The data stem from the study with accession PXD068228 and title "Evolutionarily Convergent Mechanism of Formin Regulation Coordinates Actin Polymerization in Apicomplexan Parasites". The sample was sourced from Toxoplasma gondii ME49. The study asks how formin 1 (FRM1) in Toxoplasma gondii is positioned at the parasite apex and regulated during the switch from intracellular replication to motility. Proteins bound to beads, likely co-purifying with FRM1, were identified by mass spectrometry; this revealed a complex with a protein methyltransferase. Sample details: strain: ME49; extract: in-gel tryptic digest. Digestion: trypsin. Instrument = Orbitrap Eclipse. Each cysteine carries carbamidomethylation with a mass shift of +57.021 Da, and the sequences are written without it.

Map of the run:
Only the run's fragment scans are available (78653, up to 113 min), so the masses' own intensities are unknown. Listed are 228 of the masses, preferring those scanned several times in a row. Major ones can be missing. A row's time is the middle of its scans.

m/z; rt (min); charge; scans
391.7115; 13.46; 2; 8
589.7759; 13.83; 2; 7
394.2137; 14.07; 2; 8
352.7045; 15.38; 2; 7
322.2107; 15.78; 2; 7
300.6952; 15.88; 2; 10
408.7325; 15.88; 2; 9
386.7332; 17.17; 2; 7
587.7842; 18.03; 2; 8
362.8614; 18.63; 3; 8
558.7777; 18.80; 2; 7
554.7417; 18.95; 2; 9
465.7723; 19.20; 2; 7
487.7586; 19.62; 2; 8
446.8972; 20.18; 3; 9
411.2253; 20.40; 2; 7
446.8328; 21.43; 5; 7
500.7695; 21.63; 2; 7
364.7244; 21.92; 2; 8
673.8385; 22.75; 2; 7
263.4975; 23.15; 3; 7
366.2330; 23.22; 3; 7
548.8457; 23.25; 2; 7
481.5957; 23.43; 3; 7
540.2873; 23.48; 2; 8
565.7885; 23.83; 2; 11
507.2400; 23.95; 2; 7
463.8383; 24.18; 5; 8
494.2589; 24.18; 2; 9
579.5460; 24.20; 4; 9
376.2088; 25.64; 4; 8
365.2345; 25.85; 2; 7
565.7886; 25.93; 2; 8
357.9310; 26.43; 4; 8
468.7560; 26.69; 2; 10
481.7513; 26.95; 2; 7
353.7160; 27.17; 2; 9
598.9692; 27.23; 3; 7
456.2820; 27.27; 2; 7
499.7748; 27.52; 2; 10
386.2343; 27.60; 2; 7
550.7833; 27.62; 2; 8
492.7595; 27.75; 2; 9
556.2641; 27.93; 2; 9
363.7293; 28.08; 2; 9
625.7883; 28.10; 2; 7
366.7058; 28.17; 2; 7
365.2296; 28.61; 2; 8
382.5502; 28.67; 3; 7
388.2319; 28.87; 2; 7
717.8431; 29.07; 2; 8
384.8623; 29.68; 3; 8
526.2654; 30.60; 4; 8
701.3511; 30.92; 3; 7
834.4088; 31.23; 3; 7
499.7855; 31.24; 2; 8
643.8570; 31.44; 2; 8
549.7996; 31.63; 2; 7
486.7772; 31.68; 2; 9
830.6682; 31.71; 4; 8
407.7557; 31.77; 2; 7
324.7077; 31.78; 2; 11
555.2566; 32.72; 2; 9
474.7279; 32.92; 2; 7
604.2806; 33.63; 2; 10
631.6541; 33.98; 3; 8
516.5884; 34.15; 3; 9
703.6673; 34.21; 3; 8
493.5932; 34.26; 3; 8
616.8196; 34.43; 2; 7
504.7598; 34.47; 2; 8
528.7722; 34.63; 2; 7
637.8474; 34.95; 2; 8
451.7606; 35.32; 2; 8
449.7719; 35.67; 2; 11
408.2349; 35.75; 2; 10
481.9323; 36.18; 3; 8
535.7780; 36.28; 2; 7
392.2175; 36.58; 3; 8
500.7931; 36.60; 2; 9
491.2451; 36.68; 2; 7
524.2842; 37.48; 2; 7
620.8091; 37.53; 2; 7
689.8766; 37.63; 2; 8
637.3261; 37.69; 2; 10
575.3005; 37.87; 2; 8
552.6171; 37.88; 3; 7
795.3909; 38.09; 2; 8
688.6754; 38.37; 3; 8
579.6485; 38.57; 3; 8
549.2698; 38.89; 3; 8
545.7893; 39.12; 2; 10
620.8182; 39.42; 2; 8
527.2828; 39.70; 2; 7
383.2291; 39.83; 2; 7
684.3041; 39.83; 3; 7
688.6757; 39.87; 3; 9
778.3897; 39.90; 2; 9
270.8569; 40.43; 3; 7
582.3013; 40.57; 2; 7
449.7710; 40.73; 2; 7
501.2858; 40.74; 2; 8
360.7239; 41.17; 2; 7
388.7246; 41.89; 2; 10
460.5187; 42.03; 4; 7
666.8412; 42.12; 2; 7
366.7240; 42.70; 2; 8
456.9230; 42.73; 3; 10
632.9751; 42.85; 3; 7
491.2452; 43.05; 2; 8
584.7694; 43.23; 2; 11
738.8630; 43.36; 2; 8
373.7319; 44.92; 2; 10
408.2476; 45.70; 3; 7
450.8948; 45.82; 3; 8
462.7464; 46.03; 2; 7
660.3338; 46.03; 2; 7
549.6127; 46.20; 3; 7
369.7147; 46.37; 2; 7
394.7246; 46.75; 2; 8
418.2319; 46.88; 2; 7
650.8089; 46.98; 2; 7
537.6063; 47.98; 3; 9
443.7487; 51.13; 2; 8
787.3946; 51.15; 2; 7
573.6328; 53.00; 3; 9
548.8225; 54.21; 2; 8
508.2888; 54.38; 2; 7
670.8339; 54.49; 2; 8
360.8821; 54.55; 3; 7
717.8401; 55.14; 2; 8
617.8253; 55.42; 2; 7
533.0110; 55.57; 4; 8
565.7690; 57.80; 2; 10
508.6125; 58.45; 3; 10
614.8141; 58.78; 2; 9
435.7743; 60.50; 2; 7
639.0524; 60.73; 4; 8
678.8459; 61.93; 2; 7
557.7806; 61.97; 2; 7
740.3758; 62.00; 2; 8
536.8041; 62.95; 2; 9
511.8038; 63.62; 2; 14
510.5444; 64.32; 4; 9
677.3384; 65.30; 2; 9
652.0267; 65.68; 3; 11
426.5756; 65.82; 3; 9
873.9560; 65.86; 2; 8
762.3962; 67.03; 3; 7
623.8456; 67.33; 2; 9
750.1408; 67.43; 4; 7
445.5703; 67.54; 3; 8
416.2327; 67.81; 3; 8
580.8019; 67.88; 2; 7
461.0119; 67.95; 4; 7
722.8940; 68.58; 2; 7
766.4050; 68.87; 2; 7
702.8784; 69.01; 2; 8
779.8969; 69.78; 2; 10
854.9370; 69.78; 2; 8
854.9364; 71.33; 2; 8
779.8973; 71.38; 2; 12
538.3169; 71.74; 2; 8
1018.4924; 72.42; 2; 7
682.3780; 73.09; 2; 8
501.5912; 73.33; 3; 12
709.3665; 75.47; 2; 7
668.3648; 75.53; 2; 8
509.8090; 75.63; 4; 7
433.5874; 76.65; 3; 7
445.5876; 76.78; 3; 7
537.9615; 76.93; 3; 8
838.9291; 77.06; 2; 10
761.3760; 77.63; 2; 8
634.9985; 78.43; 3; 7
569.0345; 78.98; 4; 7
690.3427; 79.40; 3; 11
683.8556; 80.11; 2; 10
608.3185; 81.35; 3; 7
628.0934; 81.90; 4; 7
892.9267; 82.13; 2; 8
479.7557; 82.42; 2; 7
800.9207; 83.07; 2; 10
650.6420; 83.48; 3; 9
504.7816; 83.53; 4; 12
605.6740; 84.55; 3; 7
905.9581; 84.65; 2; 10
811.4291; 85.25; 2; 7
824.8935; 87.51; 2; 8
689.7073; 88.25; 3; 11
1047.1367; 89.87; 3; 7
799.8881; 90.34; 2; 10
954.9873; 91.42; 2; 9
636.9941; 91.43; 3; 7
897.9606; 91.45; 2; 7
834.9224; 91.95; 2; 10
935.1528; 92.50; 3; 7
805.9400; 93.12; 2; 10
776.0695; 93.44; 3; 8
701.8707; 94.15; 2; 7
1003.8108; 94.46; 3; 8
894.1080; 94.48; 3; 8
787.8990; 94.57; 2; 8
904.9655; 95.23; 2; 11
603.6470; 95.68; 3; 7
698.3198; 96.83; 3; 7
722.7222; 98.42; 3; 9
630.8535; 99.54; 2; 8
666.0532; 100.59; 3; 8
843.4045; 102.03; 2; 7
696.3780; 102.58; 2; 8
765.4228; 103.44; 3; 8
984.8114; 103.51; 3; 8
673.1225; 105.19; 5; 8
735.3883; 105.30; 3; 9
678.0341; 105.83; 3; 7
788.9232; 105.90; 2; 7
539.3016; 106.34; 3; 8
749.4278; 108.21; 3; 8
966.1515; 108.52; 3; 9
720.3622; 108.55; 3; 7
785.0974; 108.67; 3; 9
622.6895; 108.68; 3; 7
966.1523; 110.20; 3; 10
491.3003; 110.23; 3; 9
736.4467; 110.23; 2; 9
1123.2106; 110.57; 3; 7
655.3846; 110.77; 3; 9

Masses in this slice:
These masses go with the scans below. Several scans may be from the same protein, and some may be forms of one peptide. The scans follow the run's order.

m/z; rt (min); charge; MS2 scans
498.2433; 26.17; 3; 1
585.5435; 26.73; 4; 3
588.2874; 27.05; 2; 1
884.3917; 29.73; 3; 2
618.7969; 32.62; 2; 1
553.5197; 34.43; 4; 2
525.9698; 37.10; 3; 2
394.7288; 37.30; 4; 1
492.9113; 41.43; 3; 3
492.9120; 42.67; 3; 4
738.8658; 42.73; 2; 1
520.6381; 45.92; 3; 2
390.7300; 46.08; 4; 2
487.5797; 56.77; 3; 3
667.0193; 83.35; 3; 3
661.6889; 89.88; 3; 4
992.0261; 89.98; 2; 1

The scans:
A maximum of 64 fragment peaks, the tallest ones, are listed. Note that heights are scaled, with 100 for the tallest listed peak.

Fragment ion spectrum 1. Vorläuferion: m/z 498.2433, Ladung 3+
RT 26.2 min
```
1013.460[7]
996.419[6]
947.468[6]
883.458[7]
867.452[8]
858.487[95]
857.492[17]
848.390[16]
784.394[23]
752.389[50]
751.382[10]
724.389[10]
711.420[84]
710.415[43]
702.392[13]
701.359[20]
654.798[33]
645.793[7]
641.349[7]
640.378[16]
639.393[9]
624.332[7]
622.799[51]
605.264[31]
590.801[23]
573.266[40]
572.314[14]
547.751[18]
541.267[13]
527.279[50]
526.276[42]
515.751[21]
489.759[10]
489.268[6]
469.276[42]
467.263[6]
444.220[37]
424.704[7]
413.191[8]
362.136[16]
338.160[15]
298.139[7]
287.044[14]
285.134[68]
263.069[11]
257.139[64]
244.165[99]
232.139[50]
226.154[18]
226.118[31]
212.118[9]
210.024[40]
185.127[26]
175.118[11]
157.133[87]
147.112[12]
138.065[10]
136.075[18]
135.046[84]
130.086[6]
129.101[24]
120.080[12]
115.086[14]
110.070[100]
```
Fragment annotation: 157.133 a2, 175.118 y1, 185.127 b2, 232.139 y2, 362.136 internal VDM[Oxidation], 424.704 y7 2+, 444.220 y4, 515.751 y9-CH4SO 2+, 547.751 y9 2+, 572.314 y5, 573.266 y10-CH4SO 2+, 605.264 y10 2+, 622.799 y11-CH4SO 2+, 645.793 y11-H2O 2+, 654.798 y11 2+, 701.359 y6, 784.394 y7-CH4SO, 848.390 y7, 883.458 y8-CH4SO, 947.468 y8
Best hit: AIVDM[Oxidation]VM[Oxidation]EKPDGR
ID confidence: 99%
From: Eukaryotic translation initiation factor 3 subunit 7, putative (TGME49_317720, A0A125YUR1)
Probable second peptide in the scan: HFAGLPQPK [z=2] - 147.112 y1, 244.165 y2, 285.134 b2, 413.191 b4, 469.276 y4, 526.276 b5, 710.415 y7, 751.382 b7, 857.492 y8

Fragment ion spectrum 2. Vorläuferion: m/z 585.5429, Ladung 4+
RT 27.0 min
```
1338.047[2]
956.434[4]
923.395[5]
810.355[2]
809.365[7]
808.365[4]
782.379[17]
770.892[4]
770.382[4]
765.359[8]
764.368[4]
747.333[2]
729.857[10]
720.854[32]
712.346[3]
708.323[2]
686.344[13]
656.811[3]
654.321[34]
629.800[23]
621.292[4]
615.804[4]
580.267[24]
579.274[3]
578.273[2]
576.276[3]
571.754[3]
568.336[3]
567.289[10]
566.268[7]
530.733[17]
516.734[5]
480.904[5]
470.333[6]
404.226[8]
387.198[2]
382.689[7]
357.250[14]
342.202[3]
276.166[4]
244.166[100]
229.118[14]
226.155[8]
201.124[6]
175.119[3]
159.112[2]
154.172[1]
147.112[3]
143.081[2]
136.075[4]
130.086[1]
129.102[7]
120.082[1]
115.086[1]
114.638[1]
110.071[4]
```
Fragment annotation: 110.071 immonium H, 136.075 immonium Y, 175.119 y1, 201.124 internal LS, 276.166 y2, 382.689 y6-H2O 2+, 387.198 y3-NH3, 404.226 y3, 530.733 b9 2+, 567.289 y4, 571.754 b10-NH3 2+, 580.267 b10 2+, 621.292 b11-NH3 2+, 629.800 b11 2+, 654.321 y5, 686.344 b12 2+, 720.854 b13-H2O 2+, 729.857 b13 2+, 764.368 y6-H2O, 765.359 y6-NH3, 770.382 b14-H2O 2+, 782.379 y6, 923.395 b8
Best hit: KANNDNEHHVVLSVQSYQTR
ID confidence: 99%
From: Eukaryotic translation initiation factor 3 subunit 7, putative (TGME49_317720, A0A125YUR1)

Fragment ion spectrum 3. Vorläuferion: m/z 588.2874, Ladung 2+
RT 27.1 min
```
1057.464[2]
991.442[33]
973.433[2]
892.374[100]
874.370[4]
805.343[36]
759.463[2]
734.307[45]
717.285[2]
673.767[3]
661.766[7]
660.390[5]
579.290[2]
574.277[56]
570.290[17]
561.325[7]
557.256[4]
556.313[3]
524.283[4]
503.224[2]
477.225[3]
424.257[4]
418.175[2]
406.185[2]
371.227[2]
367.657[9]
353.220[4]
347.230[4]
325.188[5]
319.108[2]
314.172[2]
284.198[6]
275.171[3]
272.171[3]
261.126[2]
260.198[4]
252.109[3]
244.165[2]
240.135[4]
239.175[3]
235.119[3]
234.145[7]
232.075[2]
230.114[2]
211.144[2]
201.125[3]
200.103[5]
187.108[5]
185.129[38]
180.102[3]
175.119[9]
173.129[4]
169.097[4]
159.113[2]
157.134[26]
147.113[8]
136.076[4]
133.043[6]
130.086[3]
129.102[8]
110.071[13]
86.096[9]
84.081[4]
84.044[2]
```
Fragment annotation: 86.096 immonium L/I, 133.043 immonium C(cam), 157.134 a2, 159.113 internal VS-CO, 169.097 internal PA, 175.119 y1, 185.129 b2, 187.108 internal VS, 232.075 internal AC, 284.198 b3, 319.108 internal SAC, 353.220 b4-H2O, 367.657 y6 2+, 371.227 b4, 406.185 y3, 418.175 internal VSAC, 424.257 b5-H2O, 477.225 y4, 557.256 y5-NH3, 574.277 y5, 717.285 y6-NH3, 734.307 y6, 805.343 y7, 874.370 y8-H2O, 892.374 y8, 973.433 y9-H2O, 991.442 y9
Best hit: ALVSACPACAR
ID confidence: 99%
From: Ribosomal protein S9, putative (TGME49_207940, S8F943)

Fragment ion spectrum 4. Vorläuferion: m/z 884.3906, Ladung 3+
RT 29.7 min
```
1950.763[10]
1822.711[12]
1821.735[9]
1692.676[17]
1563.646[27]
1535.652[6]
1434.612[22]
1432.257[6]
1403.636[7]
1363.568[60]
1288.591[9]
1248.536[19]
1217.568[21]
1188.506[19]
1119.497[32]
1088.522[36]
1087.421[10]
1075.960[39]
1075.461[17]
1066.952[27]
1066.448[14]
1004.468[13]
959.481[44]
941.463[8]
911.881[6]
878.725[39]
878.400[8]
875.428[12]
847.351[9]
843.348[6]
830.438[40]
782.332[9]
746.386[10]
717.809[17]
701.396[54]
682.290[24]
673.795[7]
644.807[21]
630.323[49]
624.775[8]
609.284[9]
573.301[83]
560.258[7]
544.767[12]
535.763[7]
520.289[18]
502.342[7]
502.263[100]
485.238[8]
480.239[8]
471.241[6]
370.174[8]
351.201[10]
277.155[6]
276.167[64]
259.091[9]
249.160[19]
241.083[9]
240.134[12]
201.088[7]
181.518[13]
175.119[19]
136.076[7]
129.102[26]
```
Fragment annotation: 136.076 immonium Y, 175.119 y1, 201.088 internal AE, 241.083 internal EE-H2O, 249.160 a2, 259.091 internal EE, 276.167 y2, 277.155 b2, 351.201 y6 2+, 471.241 y8-H2O 2+, 480.239 y8 2+, 485.238 y4-NH3, 502.263 y4, 520.289 b4, 535.763 y9-H2O 2+, 544.767 y9 2+, 560.258 b9 2+, 573.301 y5, 609.284 y10 2+, 624.775 b10 2+, 644.807 y11 2+, 682.290 b11 2+, 701.396 y6, 717.809 b12 2+, 746.386 b6, 782.332 b13 2+, 830.438 y7, 875.428 b7, 878.400 p-H2O 3+, 878.725 p-NH3 3+, 941.463 y8-H2O, 959.481 y8, 1004.468 b8, 1066.448 y18 2+, 1066.952 b18-NH3 2+, 1075.461 b18 2+, 1075.960 b18 2+ M+1, 1088.522 y9, 1119.497 b9, 1188.506 b20 2+, 1217.568 y10, 1248.536 b10, 1288.591 y11, 1363.568 b11, 1403.636 y12, 1434.612 b12, 1535.652 a13, 1563.646 b13, 1692.676 b14, 1821.735 b15, 1950.763 b16
Best hit: LYSRPEEEDEDAEEEEKAPETR
ID confidence: 99%
From: Eukaryotic translation initiation factor 3 subunit 7, putative (TGME49_317720, A0A125YUR1)

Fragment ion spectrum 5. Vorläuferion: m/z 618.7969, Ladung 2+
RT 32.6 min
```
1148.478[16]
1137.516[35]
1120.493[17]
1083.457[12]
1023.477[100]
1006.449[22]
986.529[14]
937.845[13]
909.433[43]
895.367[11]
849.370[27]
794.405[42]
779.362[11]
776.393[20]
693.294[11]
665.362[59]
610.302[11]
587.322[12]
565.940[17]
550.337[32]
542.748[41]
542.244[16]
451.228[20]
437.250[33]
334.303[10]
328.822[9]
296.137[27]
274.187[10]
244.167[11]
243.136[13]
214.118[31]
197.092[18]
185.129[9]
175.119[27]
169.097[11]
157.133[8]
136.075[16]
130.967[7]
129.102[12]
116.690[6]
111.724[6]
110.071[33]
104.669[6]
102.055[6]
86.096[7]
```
Fragment annotation: 86.096 immonium L/I, 102.055 immonium E, 136.075 immonium Y, 175.119 y1, 197.092 b2-NH3, 214.118 b2, 274.187 y2, 437.250 y3, 550.337 y4, 665.362 y5, 776.393 y6-H2O, 794.405 y6, 909.433 y7, 1006.449 y8-NH3, 1023.477 y8, 1120.493 y9-NH3, 1137.516 y9
Best hit: VNNDEDLYVR
ID confidence: 99%
From: Ribosomal protein S9, putative (TGME49_207940, S8F943)

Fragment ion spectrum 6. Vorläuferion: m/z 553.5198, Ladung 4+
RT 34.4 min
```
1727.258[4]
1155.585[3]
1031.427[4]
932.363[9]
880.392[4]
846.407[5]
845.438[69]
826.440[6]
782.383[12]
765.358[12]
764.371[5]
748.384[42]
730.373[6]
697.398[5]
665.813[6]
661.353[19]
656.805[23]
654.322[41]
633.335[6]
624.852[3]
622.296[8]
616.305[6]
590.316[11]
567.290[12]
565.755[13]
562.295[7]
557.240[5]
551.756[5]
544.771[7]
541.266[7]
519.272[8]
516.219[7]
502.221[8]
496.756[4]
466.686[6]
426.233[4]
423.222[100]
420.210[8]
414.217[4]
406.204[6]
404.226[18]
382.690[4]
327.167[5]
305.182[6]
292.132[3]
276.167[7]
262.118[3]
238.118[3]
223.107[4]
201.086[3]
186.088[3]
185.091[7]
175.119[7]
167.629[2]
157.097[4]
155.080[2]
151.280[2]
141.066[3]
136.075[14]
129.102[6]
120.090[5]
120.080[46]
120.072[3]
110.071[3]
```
Compared with scan 2, this peptide measures about 128.09 Da lighter. The peaks in common include that scan's y1, y2, y3, y4, y5 and y6. Moved by the same mass, divided by the ion's charge: that scan's b9 2+ to 466.686 (b8 2+ here), b10 2+ to 516.219 (b9 2+ here), b11 2+ to 565.755 (b10 2+ here), b12 2+ to 622.296 (b11 2+ here), b13 2+ to 665.813 (b12 2+ here).
Fragment annotation: 110.071 immonium H, 136.075 immonium Y, 175.119 y1, 186.088 b2, 276.167 y2, 382.690 y6-H2O 2+, 404.226 y3, 466.686 b8 2+, 516.219 b9 2+, 557.240 b10-NH3 2+, 565.755 b10 2+, 567.290 y4, 622.296 b11 2+, 654.322 y5, 656.805 b12-H2O 2+, 665.813 b12 2+, 764.371 y6-H2O, 765.358 y6-NH3, 782.383 y6, 932.363 b8, 1031.427 b9
Best hit: ANNDNEHHVVLSVQSYQTR
ID confidence: 99%
From: Eukaryotic translation initiation factor 3 subunit 7, putative (TGME49_317720, A0A125YUR1)
Probable second peptide in the scan: RLEQGLEAEAGVGSSR [z=3] - 406.204 y4, 562.295 y6, 633.335 y7, 697.398 b6, 826.440 b7

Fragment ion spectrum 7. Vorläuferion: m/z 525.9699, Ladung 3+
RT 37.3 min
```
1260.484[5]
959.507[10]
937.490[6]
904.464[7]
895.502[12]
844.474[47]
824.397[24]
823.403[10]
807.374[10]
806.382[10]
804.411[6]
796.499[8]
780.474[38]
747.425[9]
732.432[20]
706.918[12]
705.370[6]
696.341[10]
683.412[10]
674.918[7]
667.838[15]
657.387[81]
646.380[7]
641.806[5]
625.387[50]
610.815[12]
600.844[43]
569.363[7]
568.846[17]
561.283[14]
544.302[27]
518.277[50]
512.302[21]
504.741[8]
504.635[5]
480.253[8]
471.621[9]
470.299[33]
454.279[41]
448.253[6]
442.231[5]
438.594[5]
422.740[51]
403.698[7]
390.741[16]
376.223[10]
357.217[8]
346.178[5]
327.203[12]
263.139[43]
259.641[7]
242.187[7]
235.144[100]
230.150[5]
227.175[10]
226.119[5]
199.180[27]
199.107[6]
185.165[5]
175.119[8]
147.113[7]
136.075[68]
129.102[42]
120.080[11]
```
Fragment annotation: 136.075 immonium Y, 175.119 y1, 199.107 internal PT, 199.180 internal LL-CO, 227.175 internal LL, 230.150 internal TK, 235.144 a2, 242.187 internal LK, 259.641 y4 2+, 263.139 b2, 327.203 internal PTK, 357.217 internal LKD, 376.223 b3, 390.741 y7-CH4SO 2+, 422.740 y7 2+, 438.594 y11 3+, 442.231 internal KDPT, 448.253 y8-CH4SO 2+, 454.279 y4-CH4SO, 470.299 internal LLKD, 480.253 y8 2+, 504.635 p-CH4SO 3+, 512.302 y9-CH4SO 2+, 518.277 y4, 544.302 y9 2+, 568.846 y10-CH4SO 2+, 600.844 y10 2+, 625.387 y11-CH4SO 2+, 657.387 y11 2+, 674.918 y12-CH4SO 2+, 706.918 y12 2+, 732.432 b6, 747.425 y6, 780.474 y7-CH4SO, 844.474 y7, 895.502 y8-CH4SO, 959.507 y8
Best hit: YVLLKDPTKPVM[Oxidation]R
ID confidence: 99%
From: Eukaryotic translation initiation factor 3 subunit 7, putative (TGME49_317720, A0A125YUR1)

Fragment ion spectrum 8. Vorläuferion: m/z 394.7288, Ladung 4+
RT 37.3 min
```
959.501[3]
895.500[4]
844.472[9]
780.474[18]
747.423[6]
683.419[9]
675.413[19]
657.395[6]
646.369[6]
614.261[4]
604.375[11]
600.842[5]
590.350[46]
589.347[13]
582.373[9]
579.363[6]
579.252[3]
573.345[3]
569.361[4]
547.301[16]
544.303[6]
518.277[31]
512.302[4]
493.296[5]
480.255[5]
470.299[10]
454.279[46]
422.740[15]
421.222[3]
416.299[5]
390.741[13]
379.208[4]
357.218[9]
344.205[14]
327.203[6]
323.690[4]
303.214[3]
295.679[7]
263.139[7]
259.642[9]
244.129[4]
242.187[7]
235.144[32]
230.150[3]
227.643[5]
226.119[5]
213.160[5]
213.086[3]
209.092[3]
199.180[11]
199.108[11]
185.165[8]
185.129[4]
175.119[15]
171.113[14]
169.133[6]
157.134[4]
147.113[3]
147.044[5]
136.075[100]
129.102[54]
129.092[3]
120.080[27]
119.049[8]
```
The same neutral mass as scan 7, at another charge and at about the same time. The peaks in common include that scan's y6, y7, y7 2+, y8, y8 2+, y9 2+, y10 2+ and y11 2+.
Fragment annotation: 136.075 immonium Y, 175.119 y1, 227.643 y4-CH4SO 2+, 235.144 a2, 259.642 y4 2+, 263.139 b2, 323.690 y5 2+, 327.203 internal PTK, 390.741 y7-CH4SO 2+, 421.222 y3, 422.740 y7 2+, 454.279 y4-CH4SO, 470.299 internal LLKD, 480.255 y8 2+, 512.302 y9-CH4SO 2+, 518.277 y4, 544.303 y9 2+, 582.373 y5-CH4SO, 600.842 y10 2+, 646.369 y5, 657.395 y11 2+, 683.419 y6-CH4SO, 747.423 y6, 780.474 y7-CH4SO, 844.472 y7, 895.500 y8-CH4SO, 959.501 y8
Best hit: YVLLKDPTKPVM[Oxidation]R
ID confidence: 99%
From: Eukaryotic translation initiation factor 3 subunit 7, putative (TGME49_317720, A0A125YUR1)

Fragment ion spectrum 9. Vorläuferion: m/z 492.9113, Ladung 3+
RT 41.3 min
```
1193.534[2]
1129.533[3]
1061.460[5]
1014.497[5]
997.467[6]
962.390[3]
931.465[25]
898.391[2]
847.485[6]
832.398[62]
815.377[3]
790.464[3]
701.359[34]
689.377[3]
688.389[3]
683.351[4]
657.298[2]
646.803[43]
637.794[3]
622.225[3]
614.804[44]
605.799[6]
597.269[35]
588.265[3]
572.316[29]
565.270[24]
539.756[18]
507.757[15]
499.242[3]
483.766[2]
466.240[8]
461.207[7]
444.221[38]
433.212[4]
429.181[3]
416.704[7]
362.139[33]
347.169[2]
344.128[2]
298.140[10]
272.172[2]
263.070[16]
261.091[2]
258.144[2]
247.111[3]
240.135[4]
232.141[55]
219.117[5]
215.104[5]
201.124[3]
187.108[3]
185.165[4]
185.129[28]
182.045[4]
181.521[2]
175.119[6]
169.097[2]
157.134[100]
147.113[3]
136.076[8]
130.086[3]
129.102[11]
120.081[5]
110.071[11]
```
Against scan 1, this peptide measures about 16.00 Da lighter. Recurring here: that scan's b2, y1, y2, y4, y5 and y6. Shifted by that mass, divided by the ion's charge: that scan's y7 to 832.398, y7 2+ to 416.704, y8 to 931.465, y9 2+ to 539.756, y10 2+ to 597.269.
Fragment annotation: 157.134 a2, 175.119 y1, 185.129 b2, 187.108 internal VD-CO, 215.104 internal VD, 219.117 internal M[Oxidation]V-CO, 232.141 y2, 240.135 internal EK-H2O, 247.111 internal M[Oxidation]V, 258.144 internal EK, 261.091 internal ME, 263.070 internal DM[Oxidation], 347.169 y3, 362.139 internal VDM[Oxidation], 416.704 y7 2+, 444.221 y4, 461.207 internal VDM[Oxidation]V, 466.240 y8 2+, 507.757 y9-CH4SO 2+, 539.756 y9 2+, 565.270 y10-CH4SO 2+, 572.316 y5, 588.265 y10-H2O 2+, 597.269 y10 2+, 614.804 y11-CH4SO 2+, 637.794 y11-H2O 2+, 646.803 y11 2+, 683.351 y6-H2O, 701.359 y6, 815.377 y7-NH3, 832.398 y7, 931.465 y8, 1129.533 y10-CH4SO, 1193.534 y10
Best hit: AIVDM[Oxidation]VMEKPDGR
ID confidence: 99%
From: Eukaryotic translation initiation factor 3 subunit 7, putative (TGME49_317720, A0A125YUR1)

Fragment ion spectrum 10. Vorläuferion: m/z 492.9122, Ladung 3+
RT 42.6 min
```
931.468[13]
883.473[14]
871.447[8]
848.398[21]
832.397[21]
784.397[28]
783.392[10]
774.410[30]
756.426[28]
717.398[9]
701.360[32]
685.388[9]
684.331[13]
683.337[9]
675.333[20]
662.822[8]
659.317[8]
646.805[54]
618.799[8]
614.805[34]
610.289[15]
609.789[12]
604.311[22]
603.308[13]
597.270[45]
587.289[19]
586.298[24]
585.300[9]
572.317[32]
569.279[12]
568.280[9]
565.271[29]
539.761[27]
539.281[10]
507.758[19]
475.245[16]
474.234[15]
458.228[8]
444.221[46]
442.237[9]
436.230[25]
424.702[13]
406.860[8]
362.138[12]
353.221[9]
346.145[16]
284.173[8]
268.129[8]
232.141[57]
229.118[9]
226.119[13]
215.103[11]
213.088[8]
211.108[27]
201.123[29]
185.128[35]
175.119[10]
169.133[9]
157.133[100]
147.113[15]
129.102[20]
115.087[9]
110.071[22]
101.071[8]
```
Same precursor as scan 9. A modification may sit on another residue here, which would move the fragments between the two sites. Shared peaks include scan 9's y1, y2, y4, y5, y6, y9 2+, y10 2+ and y11 2+.
Fragment annotation: 157.133 a2, 175.119 y1, 185.128 b2, 213.088 internal PD, 215.103 internal VD, 232.141 y2, 346.145 internal VDM, 424.702 y7 2+, 442.237 y8-CH4SO 2+, 444.221 y4, 474.234 y8 2+, 507.758 y9-CH4SO 2+, 539.761 y9 2+, 565.271 y10-CH4SO 2+, 572.317 y5, 597.270 y10 2+, 614.805 y11-CH4SO 2+, 646.805 y11 2+, 684.331 y6-NH3, 701.360 y6, 784.397 y7-CH4SO, 848.398 y7
Best hit: AIVDMVM[Oxidation]EKPDGR
ID confidence: 85%
Other possibilities: AIVDM[Oxidation]VMEKPDGR [10%]
Positional isomers that this scan does not fully resolve.
From: Eukaryotic translation initiation factor 3 subunit 7, putative (TGME49_317720, A0A125YUR1)

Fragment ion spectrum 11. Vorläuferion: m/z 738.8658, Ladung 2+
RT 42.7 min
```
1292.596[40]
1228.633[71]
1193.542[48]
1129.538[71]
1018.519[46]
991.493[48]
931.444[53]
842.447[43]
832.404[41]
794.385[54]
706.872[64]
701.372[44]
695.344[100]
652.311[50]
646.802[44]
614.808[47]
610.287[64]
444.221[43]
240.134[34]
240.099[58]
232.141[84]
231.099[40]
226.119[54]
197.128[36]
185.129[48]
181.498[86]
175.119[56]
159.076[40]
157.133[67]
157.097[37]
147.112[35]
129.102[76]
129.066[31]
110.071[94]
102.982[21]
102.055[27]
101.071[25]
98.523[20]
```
Same neutral mass as scan 10, at another charge and at about the same time. A modification may sit on another residue here, which would move the fragments between the two sites. Shared peaks include scan 10's b2, y1, y2, y4, y6 and y11 2+.
Fragment annotation: 102.055 immonium E, 157.133 a2, 175.119 y1, 185.129 b2, 232.141 y2, 444.221 y4, 614.808 y11-CH4SO 2+, 646.802 y11 2+, 701.372 y6, 832.404 y7, 1129.538 y10-CH4SO, 1193.542 y10, 1292.596 y11
Best hit: AIVDM[Oxidation]VMEKPDGR
ID confidence: 98%
From: Eukaryotic translation initiation factor 3 subunit 7, putative (TGME49_317720, A0A125YUR1)

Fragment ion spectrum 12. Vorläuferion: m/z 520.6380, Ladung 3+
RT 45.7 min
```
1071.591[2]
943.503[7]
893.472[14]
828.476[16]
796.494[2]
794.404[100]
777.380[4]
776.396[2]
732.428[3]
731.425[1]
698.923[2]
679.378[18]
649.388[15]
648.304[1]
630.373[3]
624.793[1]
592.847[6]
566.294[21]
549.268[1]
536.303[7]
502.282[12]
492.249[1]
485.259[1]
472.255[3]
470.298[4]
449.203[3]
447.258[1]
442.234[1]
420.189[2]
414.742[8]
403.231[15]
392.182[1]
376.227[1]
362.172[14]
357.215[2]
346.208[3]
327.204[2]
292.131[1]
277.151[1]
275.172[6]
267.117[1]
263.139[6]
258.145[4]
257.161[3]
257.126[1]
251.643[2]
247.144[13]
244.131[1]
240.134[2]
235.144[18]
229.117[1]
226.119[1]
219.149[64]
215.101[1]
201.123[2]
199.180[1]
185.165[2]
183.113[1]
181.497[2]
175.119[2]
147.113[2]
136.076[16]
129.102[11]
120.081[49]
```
Relative to scan 8, the neutral mass is about 15.99 Da lighter. The peaks in common include that scan's b2 and y1. Shifted by that mass, divided by the ion's charge: that scan's y4 to 502.282, y4 2+ to 251.643, y5 to 630.373, y6 to 731.425, y7 to 828.476.
Fragment annotation: 136.076 immonium Y, 175.119 y1, 235.144 a2, 251.643 y4 2+, 263.139 b2, 327.204 internal PTK, 357.215 internal LKD, 376.227 b3, 414.742 y7 2+, 442.234 internal KDPT, 470.298 internal LLKD, 472.255 y8 2+, 485.259 y4-NH3, 502.282 y4, 536.303 y9 2+, 592.847 y10 2+, 630.373 y5, 649.388 y11 2+, 698.923 y12 2+, 731.425 y6, 732.428 b6, 828.476 y7, 943.503 y8, 1071.591 y9
Best hit: YVLLKDPTKPVMR
ID confidence: 99%
From: Eukaryotic translation initiation factor 3 subunit 7, putative (TGME49_317720, A0A125YUR1)

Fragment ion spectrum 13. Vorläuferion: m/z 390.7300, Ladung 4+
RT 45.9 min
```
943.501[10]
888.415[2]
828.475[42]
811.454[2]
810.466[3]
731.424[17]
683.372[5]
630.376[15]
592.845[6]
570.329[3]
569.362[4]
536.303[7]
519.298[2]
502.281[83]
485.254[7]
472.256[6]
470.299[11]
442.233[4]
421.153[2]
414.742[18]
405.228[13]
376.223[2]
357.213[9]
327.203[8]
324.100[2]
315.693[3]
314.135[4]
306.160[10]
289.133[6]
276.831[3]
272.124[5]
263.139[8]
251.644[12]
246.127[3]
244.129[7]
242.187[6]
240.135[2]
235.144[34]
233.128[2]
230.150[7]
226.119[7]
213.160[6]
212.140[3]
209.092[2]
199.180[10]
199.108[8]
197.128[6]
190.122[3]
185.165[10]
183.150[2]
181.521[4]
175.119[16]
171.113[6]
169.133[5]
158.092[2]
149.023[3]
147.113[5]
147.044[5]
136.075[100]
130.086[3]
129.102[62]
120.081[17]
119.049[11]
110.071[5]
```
Same neutral mass as scan 12, in a different charge state and at about the same time. The peaks in common include that scan's y5, y6, y7, y7 2+, y8, y8 2+, y9 2+ and y10 2+.
Fragment annotation: 136.075 immonium Y, 158.092 y1-NH3, 169.133 internal PV-CO, 171.113 internal PT-CO, 175.119 y1, 185.165 internal VL-CO, 197.128 internal PV, 199.108 internal PT, 212.140 internal TK-H2O, 213.160 internal VL, 230.150 internal TK, 235.144 a2, 242.187 internal LK, 244.129 internal KD, 251.644 y4 2+, 263.139 b2, 276.831 y7 3+, 289.133 y2-NH3, 306.160 y2, 314.135 internal DPT, 315.693 y5 2+, 327.203 internal PTK, 357.213 y6-H2O 2+, 376.223 b3, 405.228 y3, 414.742 y7 2+, 442.233 internal KDPT, 470.299 internal LLKD, 472.256 y8 2+, 485.254 y4-NH3, 502.281 y4, 536.303 y9 2+, 592.845 y10 2+, 630.376 y5, 731.424 y6, 810.466 y7-H2O, 811.454 y7-NH3, 828.475 y7, 943.501 y8
Best hit: YVLLKDPTKPVMR
ID confidence: 99%
From: Eukaryotic translation initiation factor 3 subunit 7, putative (TGME49_317720, A0A125YUR1)

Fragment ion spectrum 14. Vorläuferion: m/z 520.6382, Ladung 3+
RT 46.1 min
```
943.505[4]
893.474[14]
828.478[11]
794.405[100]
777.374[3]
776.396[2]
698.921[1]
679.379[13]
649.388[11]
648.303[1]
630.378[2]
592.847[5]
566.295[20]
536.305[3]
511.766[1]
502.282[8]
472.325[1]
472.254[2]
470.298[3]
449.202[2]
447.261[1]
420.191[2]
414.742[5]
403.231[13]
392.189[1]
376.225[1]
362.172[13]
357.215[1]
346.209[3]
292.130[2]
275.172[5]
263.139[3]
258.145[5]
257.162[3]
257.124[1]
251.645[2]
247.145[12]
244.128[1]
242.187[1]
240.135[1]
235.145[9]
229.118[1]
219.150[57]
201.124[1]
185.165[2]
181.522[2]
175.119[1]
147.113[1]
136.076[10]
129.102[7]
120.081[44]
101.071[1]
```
The same precursor as scan 12 and at about the same time. Shared peaks include scan 12's y7, y7 2+, y8, y8 2+, y9 2+, y10 2+, y11 2+ and y12 2+.
Fragment annotation: 136.076 immonium Y, 175.119 y1, 235.145 a2, 251.645 y4 2+, 263.139 b2, 357.215 y6-H2O 2+, 376.225 b3, 414.742 y7 2+, 472.254 y8 2+, 502.282 y4, 536.305 y9 2+, 592.847 y10 2+, 630.378 y5, 649.388 y11 2+, 698.921 y12 2+, 828.478 y7, 943.505 y8
Best hit: YVLLKDPTKPVMR
ID confidence: 99%
From: Eukaryotic translation initiation factor 3 subunit 7, putative (TGME49_317720, A0A125YUR1)

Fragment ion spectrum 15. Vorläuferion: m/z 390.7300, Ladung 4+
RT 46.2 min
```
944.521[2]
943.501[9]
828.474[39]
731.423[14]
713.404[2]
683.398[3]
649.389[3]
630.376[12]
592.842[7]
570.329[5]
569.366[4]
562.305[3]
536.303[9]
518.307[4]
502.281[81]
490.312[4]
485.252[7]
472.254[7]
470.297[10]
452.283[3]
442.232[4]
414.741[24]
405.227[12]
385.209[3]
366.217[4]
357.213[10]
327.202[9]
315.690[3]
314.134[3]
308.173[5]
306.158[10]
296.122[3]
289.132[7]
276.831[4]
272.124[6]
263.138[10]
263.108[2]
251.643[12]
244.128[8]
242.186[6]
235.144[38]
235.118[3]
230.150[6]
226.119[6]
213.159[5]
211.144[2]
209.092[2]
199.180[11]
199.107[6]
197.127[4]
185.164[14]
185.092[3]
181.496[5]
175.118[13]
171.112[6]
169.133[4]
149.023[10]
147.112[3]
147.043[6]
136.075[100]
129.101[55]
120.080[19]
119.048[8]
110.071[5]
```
Same precursor as scan 13 and at about the same time. The peaks in common include that scan's y6, y7, y7 2+, y7 3+, y8, y8 2+, y9 2+ and y10 2+.
Fragment annotation: 136.075 immonium Y, 169.133 internal PV-CO, 171.112 internal PT-CO, 175.118 y1, 185.164 internal VL-CO, 197.127 internal PV, 199.107 internal PT, 213.159 internal VL, 230.150 internal TK, 235.144 a2, 242.186 internal LK, 244.128 internal KD, 251.643 y4 2+, 263.138 b2, 276.831 y7 3+, 289.132 y2-NH3, 296.122 internal DPT-H2O, 306.158 y2, 314.134 internal DPT, 315.690 y5 2+, 327.202 internal PTK, 357.213 y6-H2O 2+, 366.217 y6 2+, 405.227 y3, 414.741 y7 2+, 442.232 internal KDPT, 470.297 internal LLKD, 472.254 y8 2+, 485.252 y4-NH3, 502.281 y4, 536.303 y9 2+, 592.842 y10 2+, 630.376 y5, 649.389 y11 2+, 713.404 y6-H2O, 731.423 y6, 828.474 y7, 943.501 y8
Best hit: YVLLKDPTKPVMR
ID confidence: 99%
From: Eukaryotic translation initiation factor 3 subunit 7, putative (TGME49_317720, A0A125YUR1)

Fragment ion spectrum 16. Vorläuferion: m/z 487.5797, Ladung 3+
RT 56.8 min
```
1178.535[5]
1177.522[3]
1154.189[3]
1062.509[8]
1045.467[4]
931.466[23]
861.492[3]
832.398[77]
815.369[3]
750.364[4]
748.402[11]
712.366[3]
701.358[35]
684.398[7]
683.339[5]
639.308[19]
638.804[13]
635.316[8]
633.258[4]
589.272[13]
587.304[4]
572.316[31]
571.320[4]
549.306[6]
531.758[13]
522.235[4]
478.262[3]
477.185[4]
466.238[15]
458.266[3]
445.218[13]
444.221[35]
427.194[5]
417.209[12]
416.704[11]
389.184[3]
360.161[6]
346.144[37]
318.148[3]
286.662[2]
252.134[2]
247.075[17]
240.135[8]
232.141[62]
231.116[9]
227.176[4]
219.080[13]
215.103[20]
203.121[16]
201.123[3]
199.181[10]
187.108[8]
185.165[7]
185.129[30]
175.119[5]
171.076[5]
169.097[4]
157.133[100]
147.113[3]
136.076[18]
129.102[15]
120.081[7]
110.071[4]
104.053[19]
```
Compared with scan 9, this peptide measures about 15.99 Da lighter. The peaks in common include that scan's y2, y4, y5, y6, y7, y7 2+, y8 and y8 2+. Moved by the same mass, divided by the ion's charge: that scan's y9 2+ to 531.758, y10 2+ to 589.272, y11 2+ to 638.804.
Fragment annotation: 104.053 immonium M, 157.133 a2, 175.119 y1, 185.129 b2, 187.108 internal VD-CO, 203.121 internal MV-CO, 215.103 internal VD, 219.080 internal DM-CO, 231.116 internal MV, 232.141 y2, 247.075 internal DM, 286.662 y5 2+, 346.144 internal VDM, 360.161 internal VME, 389.184 internal MEK, 416.704 y7 2+, 417.209 y7 2+ M+1, 427.194 y4-NH3, 444.221 y4, 466.238 y8 2+, 477.185 internal DMVM, 531.758 y9 2+, 572.316 y5, 589.272 y10 2+, 638.804 y11 2+, 639.308 y11 2+ M+1, 701.358 y6, 815.369 y7-NH3, 832.398 y7, 931.466 y8, 1062.509 y9
Best hit: AIVDMVMEKPDGR
ID confidence: 99%
From: Eukaryotic translation initiation factor 3 subunit 7, putative (TGME49_317720, A0A125YUR1)

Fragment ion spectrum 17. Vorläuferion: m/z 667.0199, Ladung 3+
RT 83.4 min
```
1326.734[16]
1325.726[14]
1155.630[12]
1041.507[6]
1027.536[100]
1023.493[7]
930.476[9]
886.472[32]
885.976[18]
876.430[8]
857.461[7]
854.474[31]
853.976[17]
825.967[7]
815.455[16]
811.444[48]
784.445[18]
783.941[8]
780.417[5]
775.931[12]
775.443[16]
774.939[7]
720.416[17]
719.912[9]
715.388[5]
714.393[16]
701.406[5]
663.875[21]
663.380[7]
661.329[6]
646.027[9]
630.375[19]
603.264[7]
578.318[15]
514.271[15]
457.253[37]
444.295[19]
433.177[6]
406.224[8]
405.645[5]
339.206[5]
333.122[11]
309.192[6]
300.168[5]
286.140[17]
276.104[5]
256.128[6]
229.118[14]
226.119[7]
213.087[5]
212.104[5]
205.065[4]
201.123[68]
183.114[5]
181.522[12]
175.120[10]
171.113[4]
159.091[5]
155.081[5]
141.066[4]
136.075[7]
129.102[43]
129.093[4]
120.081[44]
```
Fragment annotation: 159.091 immonium W, 171.113 internal LG, 175.120 y1, 201.123 a2, 205.065 internal GM[Oxidation], 213.087 internal PD, 229.118 b2, 276.104 internal M[Oxidation]Q, 286.140 b3, 333.122 internal GM[Oxidation]Q, 433.177 b4, 444.295 y4, 514.271 y9 2+, 578.318 y10 2+, 630.375 y5, 663.380 y12 2+, 701.406 y6, 719.912 y13 2+, 774.939 y14-H2O 2+, 783.941 y14 2+, 815.455 y7, 853.976 y16-CH4SO 2+, 854.474 y16-CH4SO 2+ M+1, 857.461 y15 2+, 885.976 y16 2+, 886.472 y16 2+ M+1, 930.476 y8, 1027.536 y9, 1155.630 y10, 1325.726 y12, 1326.734 y12 M+1
Best hit: DLGM[Oxidation]QIGLKPDNAWGIVR
ID confidence: 99%
From: Eukaryotic translation initiation factor 3 subunit 7, putative (TGME49_317720, A0A125YUR1)

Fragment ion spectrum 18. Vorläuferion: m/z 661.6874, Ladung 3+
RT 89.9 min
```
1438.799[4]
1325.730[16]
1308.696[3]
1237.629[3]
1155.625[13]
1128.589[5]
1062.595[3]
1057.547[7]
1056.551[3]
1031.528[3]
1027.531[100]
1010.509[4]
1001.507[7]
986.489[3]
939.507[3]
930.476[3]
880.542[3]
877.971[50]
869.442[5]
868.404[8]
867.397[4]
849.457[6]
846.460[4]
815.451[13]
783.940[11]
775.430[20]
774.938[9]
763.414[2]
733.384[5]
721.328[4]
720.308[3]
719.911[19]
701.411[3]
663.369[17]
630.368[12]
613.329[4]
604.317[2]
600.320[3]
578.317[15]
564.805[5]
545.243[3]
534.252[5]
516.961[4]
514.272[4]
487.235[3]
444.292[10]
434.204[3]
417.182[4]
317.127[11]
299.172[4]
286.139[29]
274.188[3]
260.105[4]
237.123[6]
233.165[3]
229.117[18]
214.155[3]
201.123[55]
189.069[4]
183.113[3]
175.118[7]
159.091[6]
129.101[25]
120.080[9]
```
Relative to scan 17, the neutral mass is about 16.00 Da lighter. Recurring here: scan 17's y9, y9 2+, y10, y10 2+, y12, y12 2+, y13 2+ and y14 2+. Moved by the same mass, divided by the ion's charge: that scan's b4 to 417.182, y15 2+ to 849.457, y16 2+ to 877.971.
Fragment annotation: 159.091 immonium W, 175.118 y1, 189.069 internal GM, 201.123 a2, 229.117 b2, 260.105 internal MQ, 274.188 y2, 286.139 b3, 299.172 internal QIG, 317.127 internal GMQ, 417.182 b4, 444.292 y4, 514.272 y9 2+, 545.243 b5, 578.317 y10 2+, 630.368 y5, 663.369 y12 2+, 701.411 y6, 719.911 y13 2+, 774.938 y14-H2O 2+, 775.430 y14-NH3 2+, 783.940 y14 2+, 815.451 y7, 849.457 y15 2+, 877.971 y16 2+, 930.476 y8, 939.507 b9-NH3, 1010.509 y9-NH3, 1027.531 y9, 1155.625 y10, 1308.696 y12-NH3, 1325.730 y12, 1438.799 y13
Best hit: DLGMQIGLKPDNAWGIVR
ID confidence: 99%
From: Eukaryotic translation initiation factor 3 subunit 7, putative (TGME49_317720, A0A125YUR1)

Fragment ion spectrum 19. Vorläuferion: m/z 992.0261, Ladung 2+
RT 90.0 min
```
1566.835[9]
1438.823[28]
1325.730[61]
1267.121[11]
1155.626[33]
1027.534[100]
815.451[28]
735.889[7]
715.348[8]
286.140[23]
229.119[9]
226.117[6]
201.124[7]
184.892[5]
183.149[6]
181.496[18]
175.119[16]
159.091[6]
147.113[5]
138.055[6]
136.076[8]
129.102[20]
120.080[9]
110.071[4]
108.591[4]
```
The same neutral mass as scan 18, at another charge and at about the same time. The peaks in common include scan 18's b2, b3, y1, y7, y9, y10, y12 and y13.
Fragment annotation: 159.091 immonium W, 175.119 y1, 201.124 a2, 229.119 b2, 286.140 b3, 715.348 b7, 815.451 y7, 1027.534 y9, 1155.626 y10, 1325.730 y12, 1438.823 y13
Best hit: DLGMQIGLKPDNAWGIVR
ID confidence: 99%
From: Eukaryotic translation initiation factor 3 subunit 7, putative (TGME49_317720, A0A125YUR1)

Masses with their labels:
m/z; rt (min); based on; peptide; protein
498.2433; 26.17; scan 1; AIVDM[Oxidation]VM[Oxidation]EKPDGR; Eukaryotic translation initiation factor 3 subunit 7, putative (A0A125YUR1)
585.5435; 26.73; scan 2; KANNDNEHHVVLSVQSYQTR; Eukaryotic translation initiation factor 3 subunit 7, putative (A0A125YUR1)
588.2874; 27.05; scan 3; ALVSACPACAR; Ribosomal protein S9, putative (S8F943)
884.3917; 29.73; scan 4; LYSRPEEEDEDAEEEEKAPETR; Eukaryotic translation initiation factor 3 subunit 7, putative (A0A125YUR1)
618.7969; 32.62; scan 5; VNNDEDLYVR; Ribosomal protein S9, putative (S8F943)
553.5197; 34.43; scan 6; ANNDNEHHVVLSVQSYQTR; Eukaryotic translation initiation factor 3 subunit 7, putative (A0A125YUR1)
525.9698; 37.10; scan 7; YVLLKDPTKPVM[Oxidation]R; Eukaryotic translation initiation factor 3 subunit 7, putative (A0A125YUR1)
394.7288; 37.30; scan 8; YVLLKDPTKPVM[Oxidation]R; Eukaryotic translation initiation factor 3 subunit 7, putative (A0A125YUR1)
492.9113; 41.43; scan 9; AIVDM[Oxidation]VMEKPDGR; Eukaryotic translation initiation factor 3 subunit 7, putative (A0A125YUR1)
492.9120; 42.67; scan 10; AIVDMVM[Oxidation]EKPDGR (site uncertain); Eukaryotic translation initiation factor 3 subunit 7, putative (A0A125YUR1)
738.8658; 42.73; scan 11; AIVDM[Oxidation]VMEKPDGR; Eukaryotic translation initiation factor 3 subunit 7, putative (A0A125YUR1)
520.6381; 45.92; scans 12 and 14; YVLLKDPTKPVMR; Eukaryotic translation initiation factor 3 subunit 7, putative (A0A125YUR1)
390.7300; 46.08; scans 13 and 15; YVLLKDPTKPVMR; Eukaryotic translation initiation factor 3 subunit 7, putative (A0A125YUR1)
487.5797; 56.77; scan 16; AIVDMVMEKPDGR; Eukaryotic translation initiation factor 3 subunit 7, putative (A0A125YUR1)
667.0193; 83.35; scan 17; DLGM[Oxidation]QIGLKPDNAWGIVR; Eukaryotic translation initiation factor 3 subunit 7, putative (A0A125YUR1)
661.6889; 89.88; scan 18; DLGMQIGLKPDNAWGIVR; Eukaryotic translation initiation factor 3 subunit 7, putative (A0A125YUR1)
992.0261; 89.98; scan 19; DLGMQIGLKPDNAWGIVR; Eukaryotic translation initiation factor 3 subunit 7, putative (A0A125YUR1)

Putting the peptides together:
- Scans 1, 2, 4, 6, 7, 8, 9, 10, 11, 12, 13, 14, 15, 16, 17, 18 and 19: 6 peptides of Eukaryotic translation initiation factor 3 subunit 7, putative (TGME49_317720, A0A125YUR1). These scans cover residues 512-597 of its 609 residues.
- Scans 3 and 5: 2 peptides of Ribosomal protein S9, putative (TGME49_207940, S8F943). These scans cover residues 409-418 and 466-476 of its 510 residues.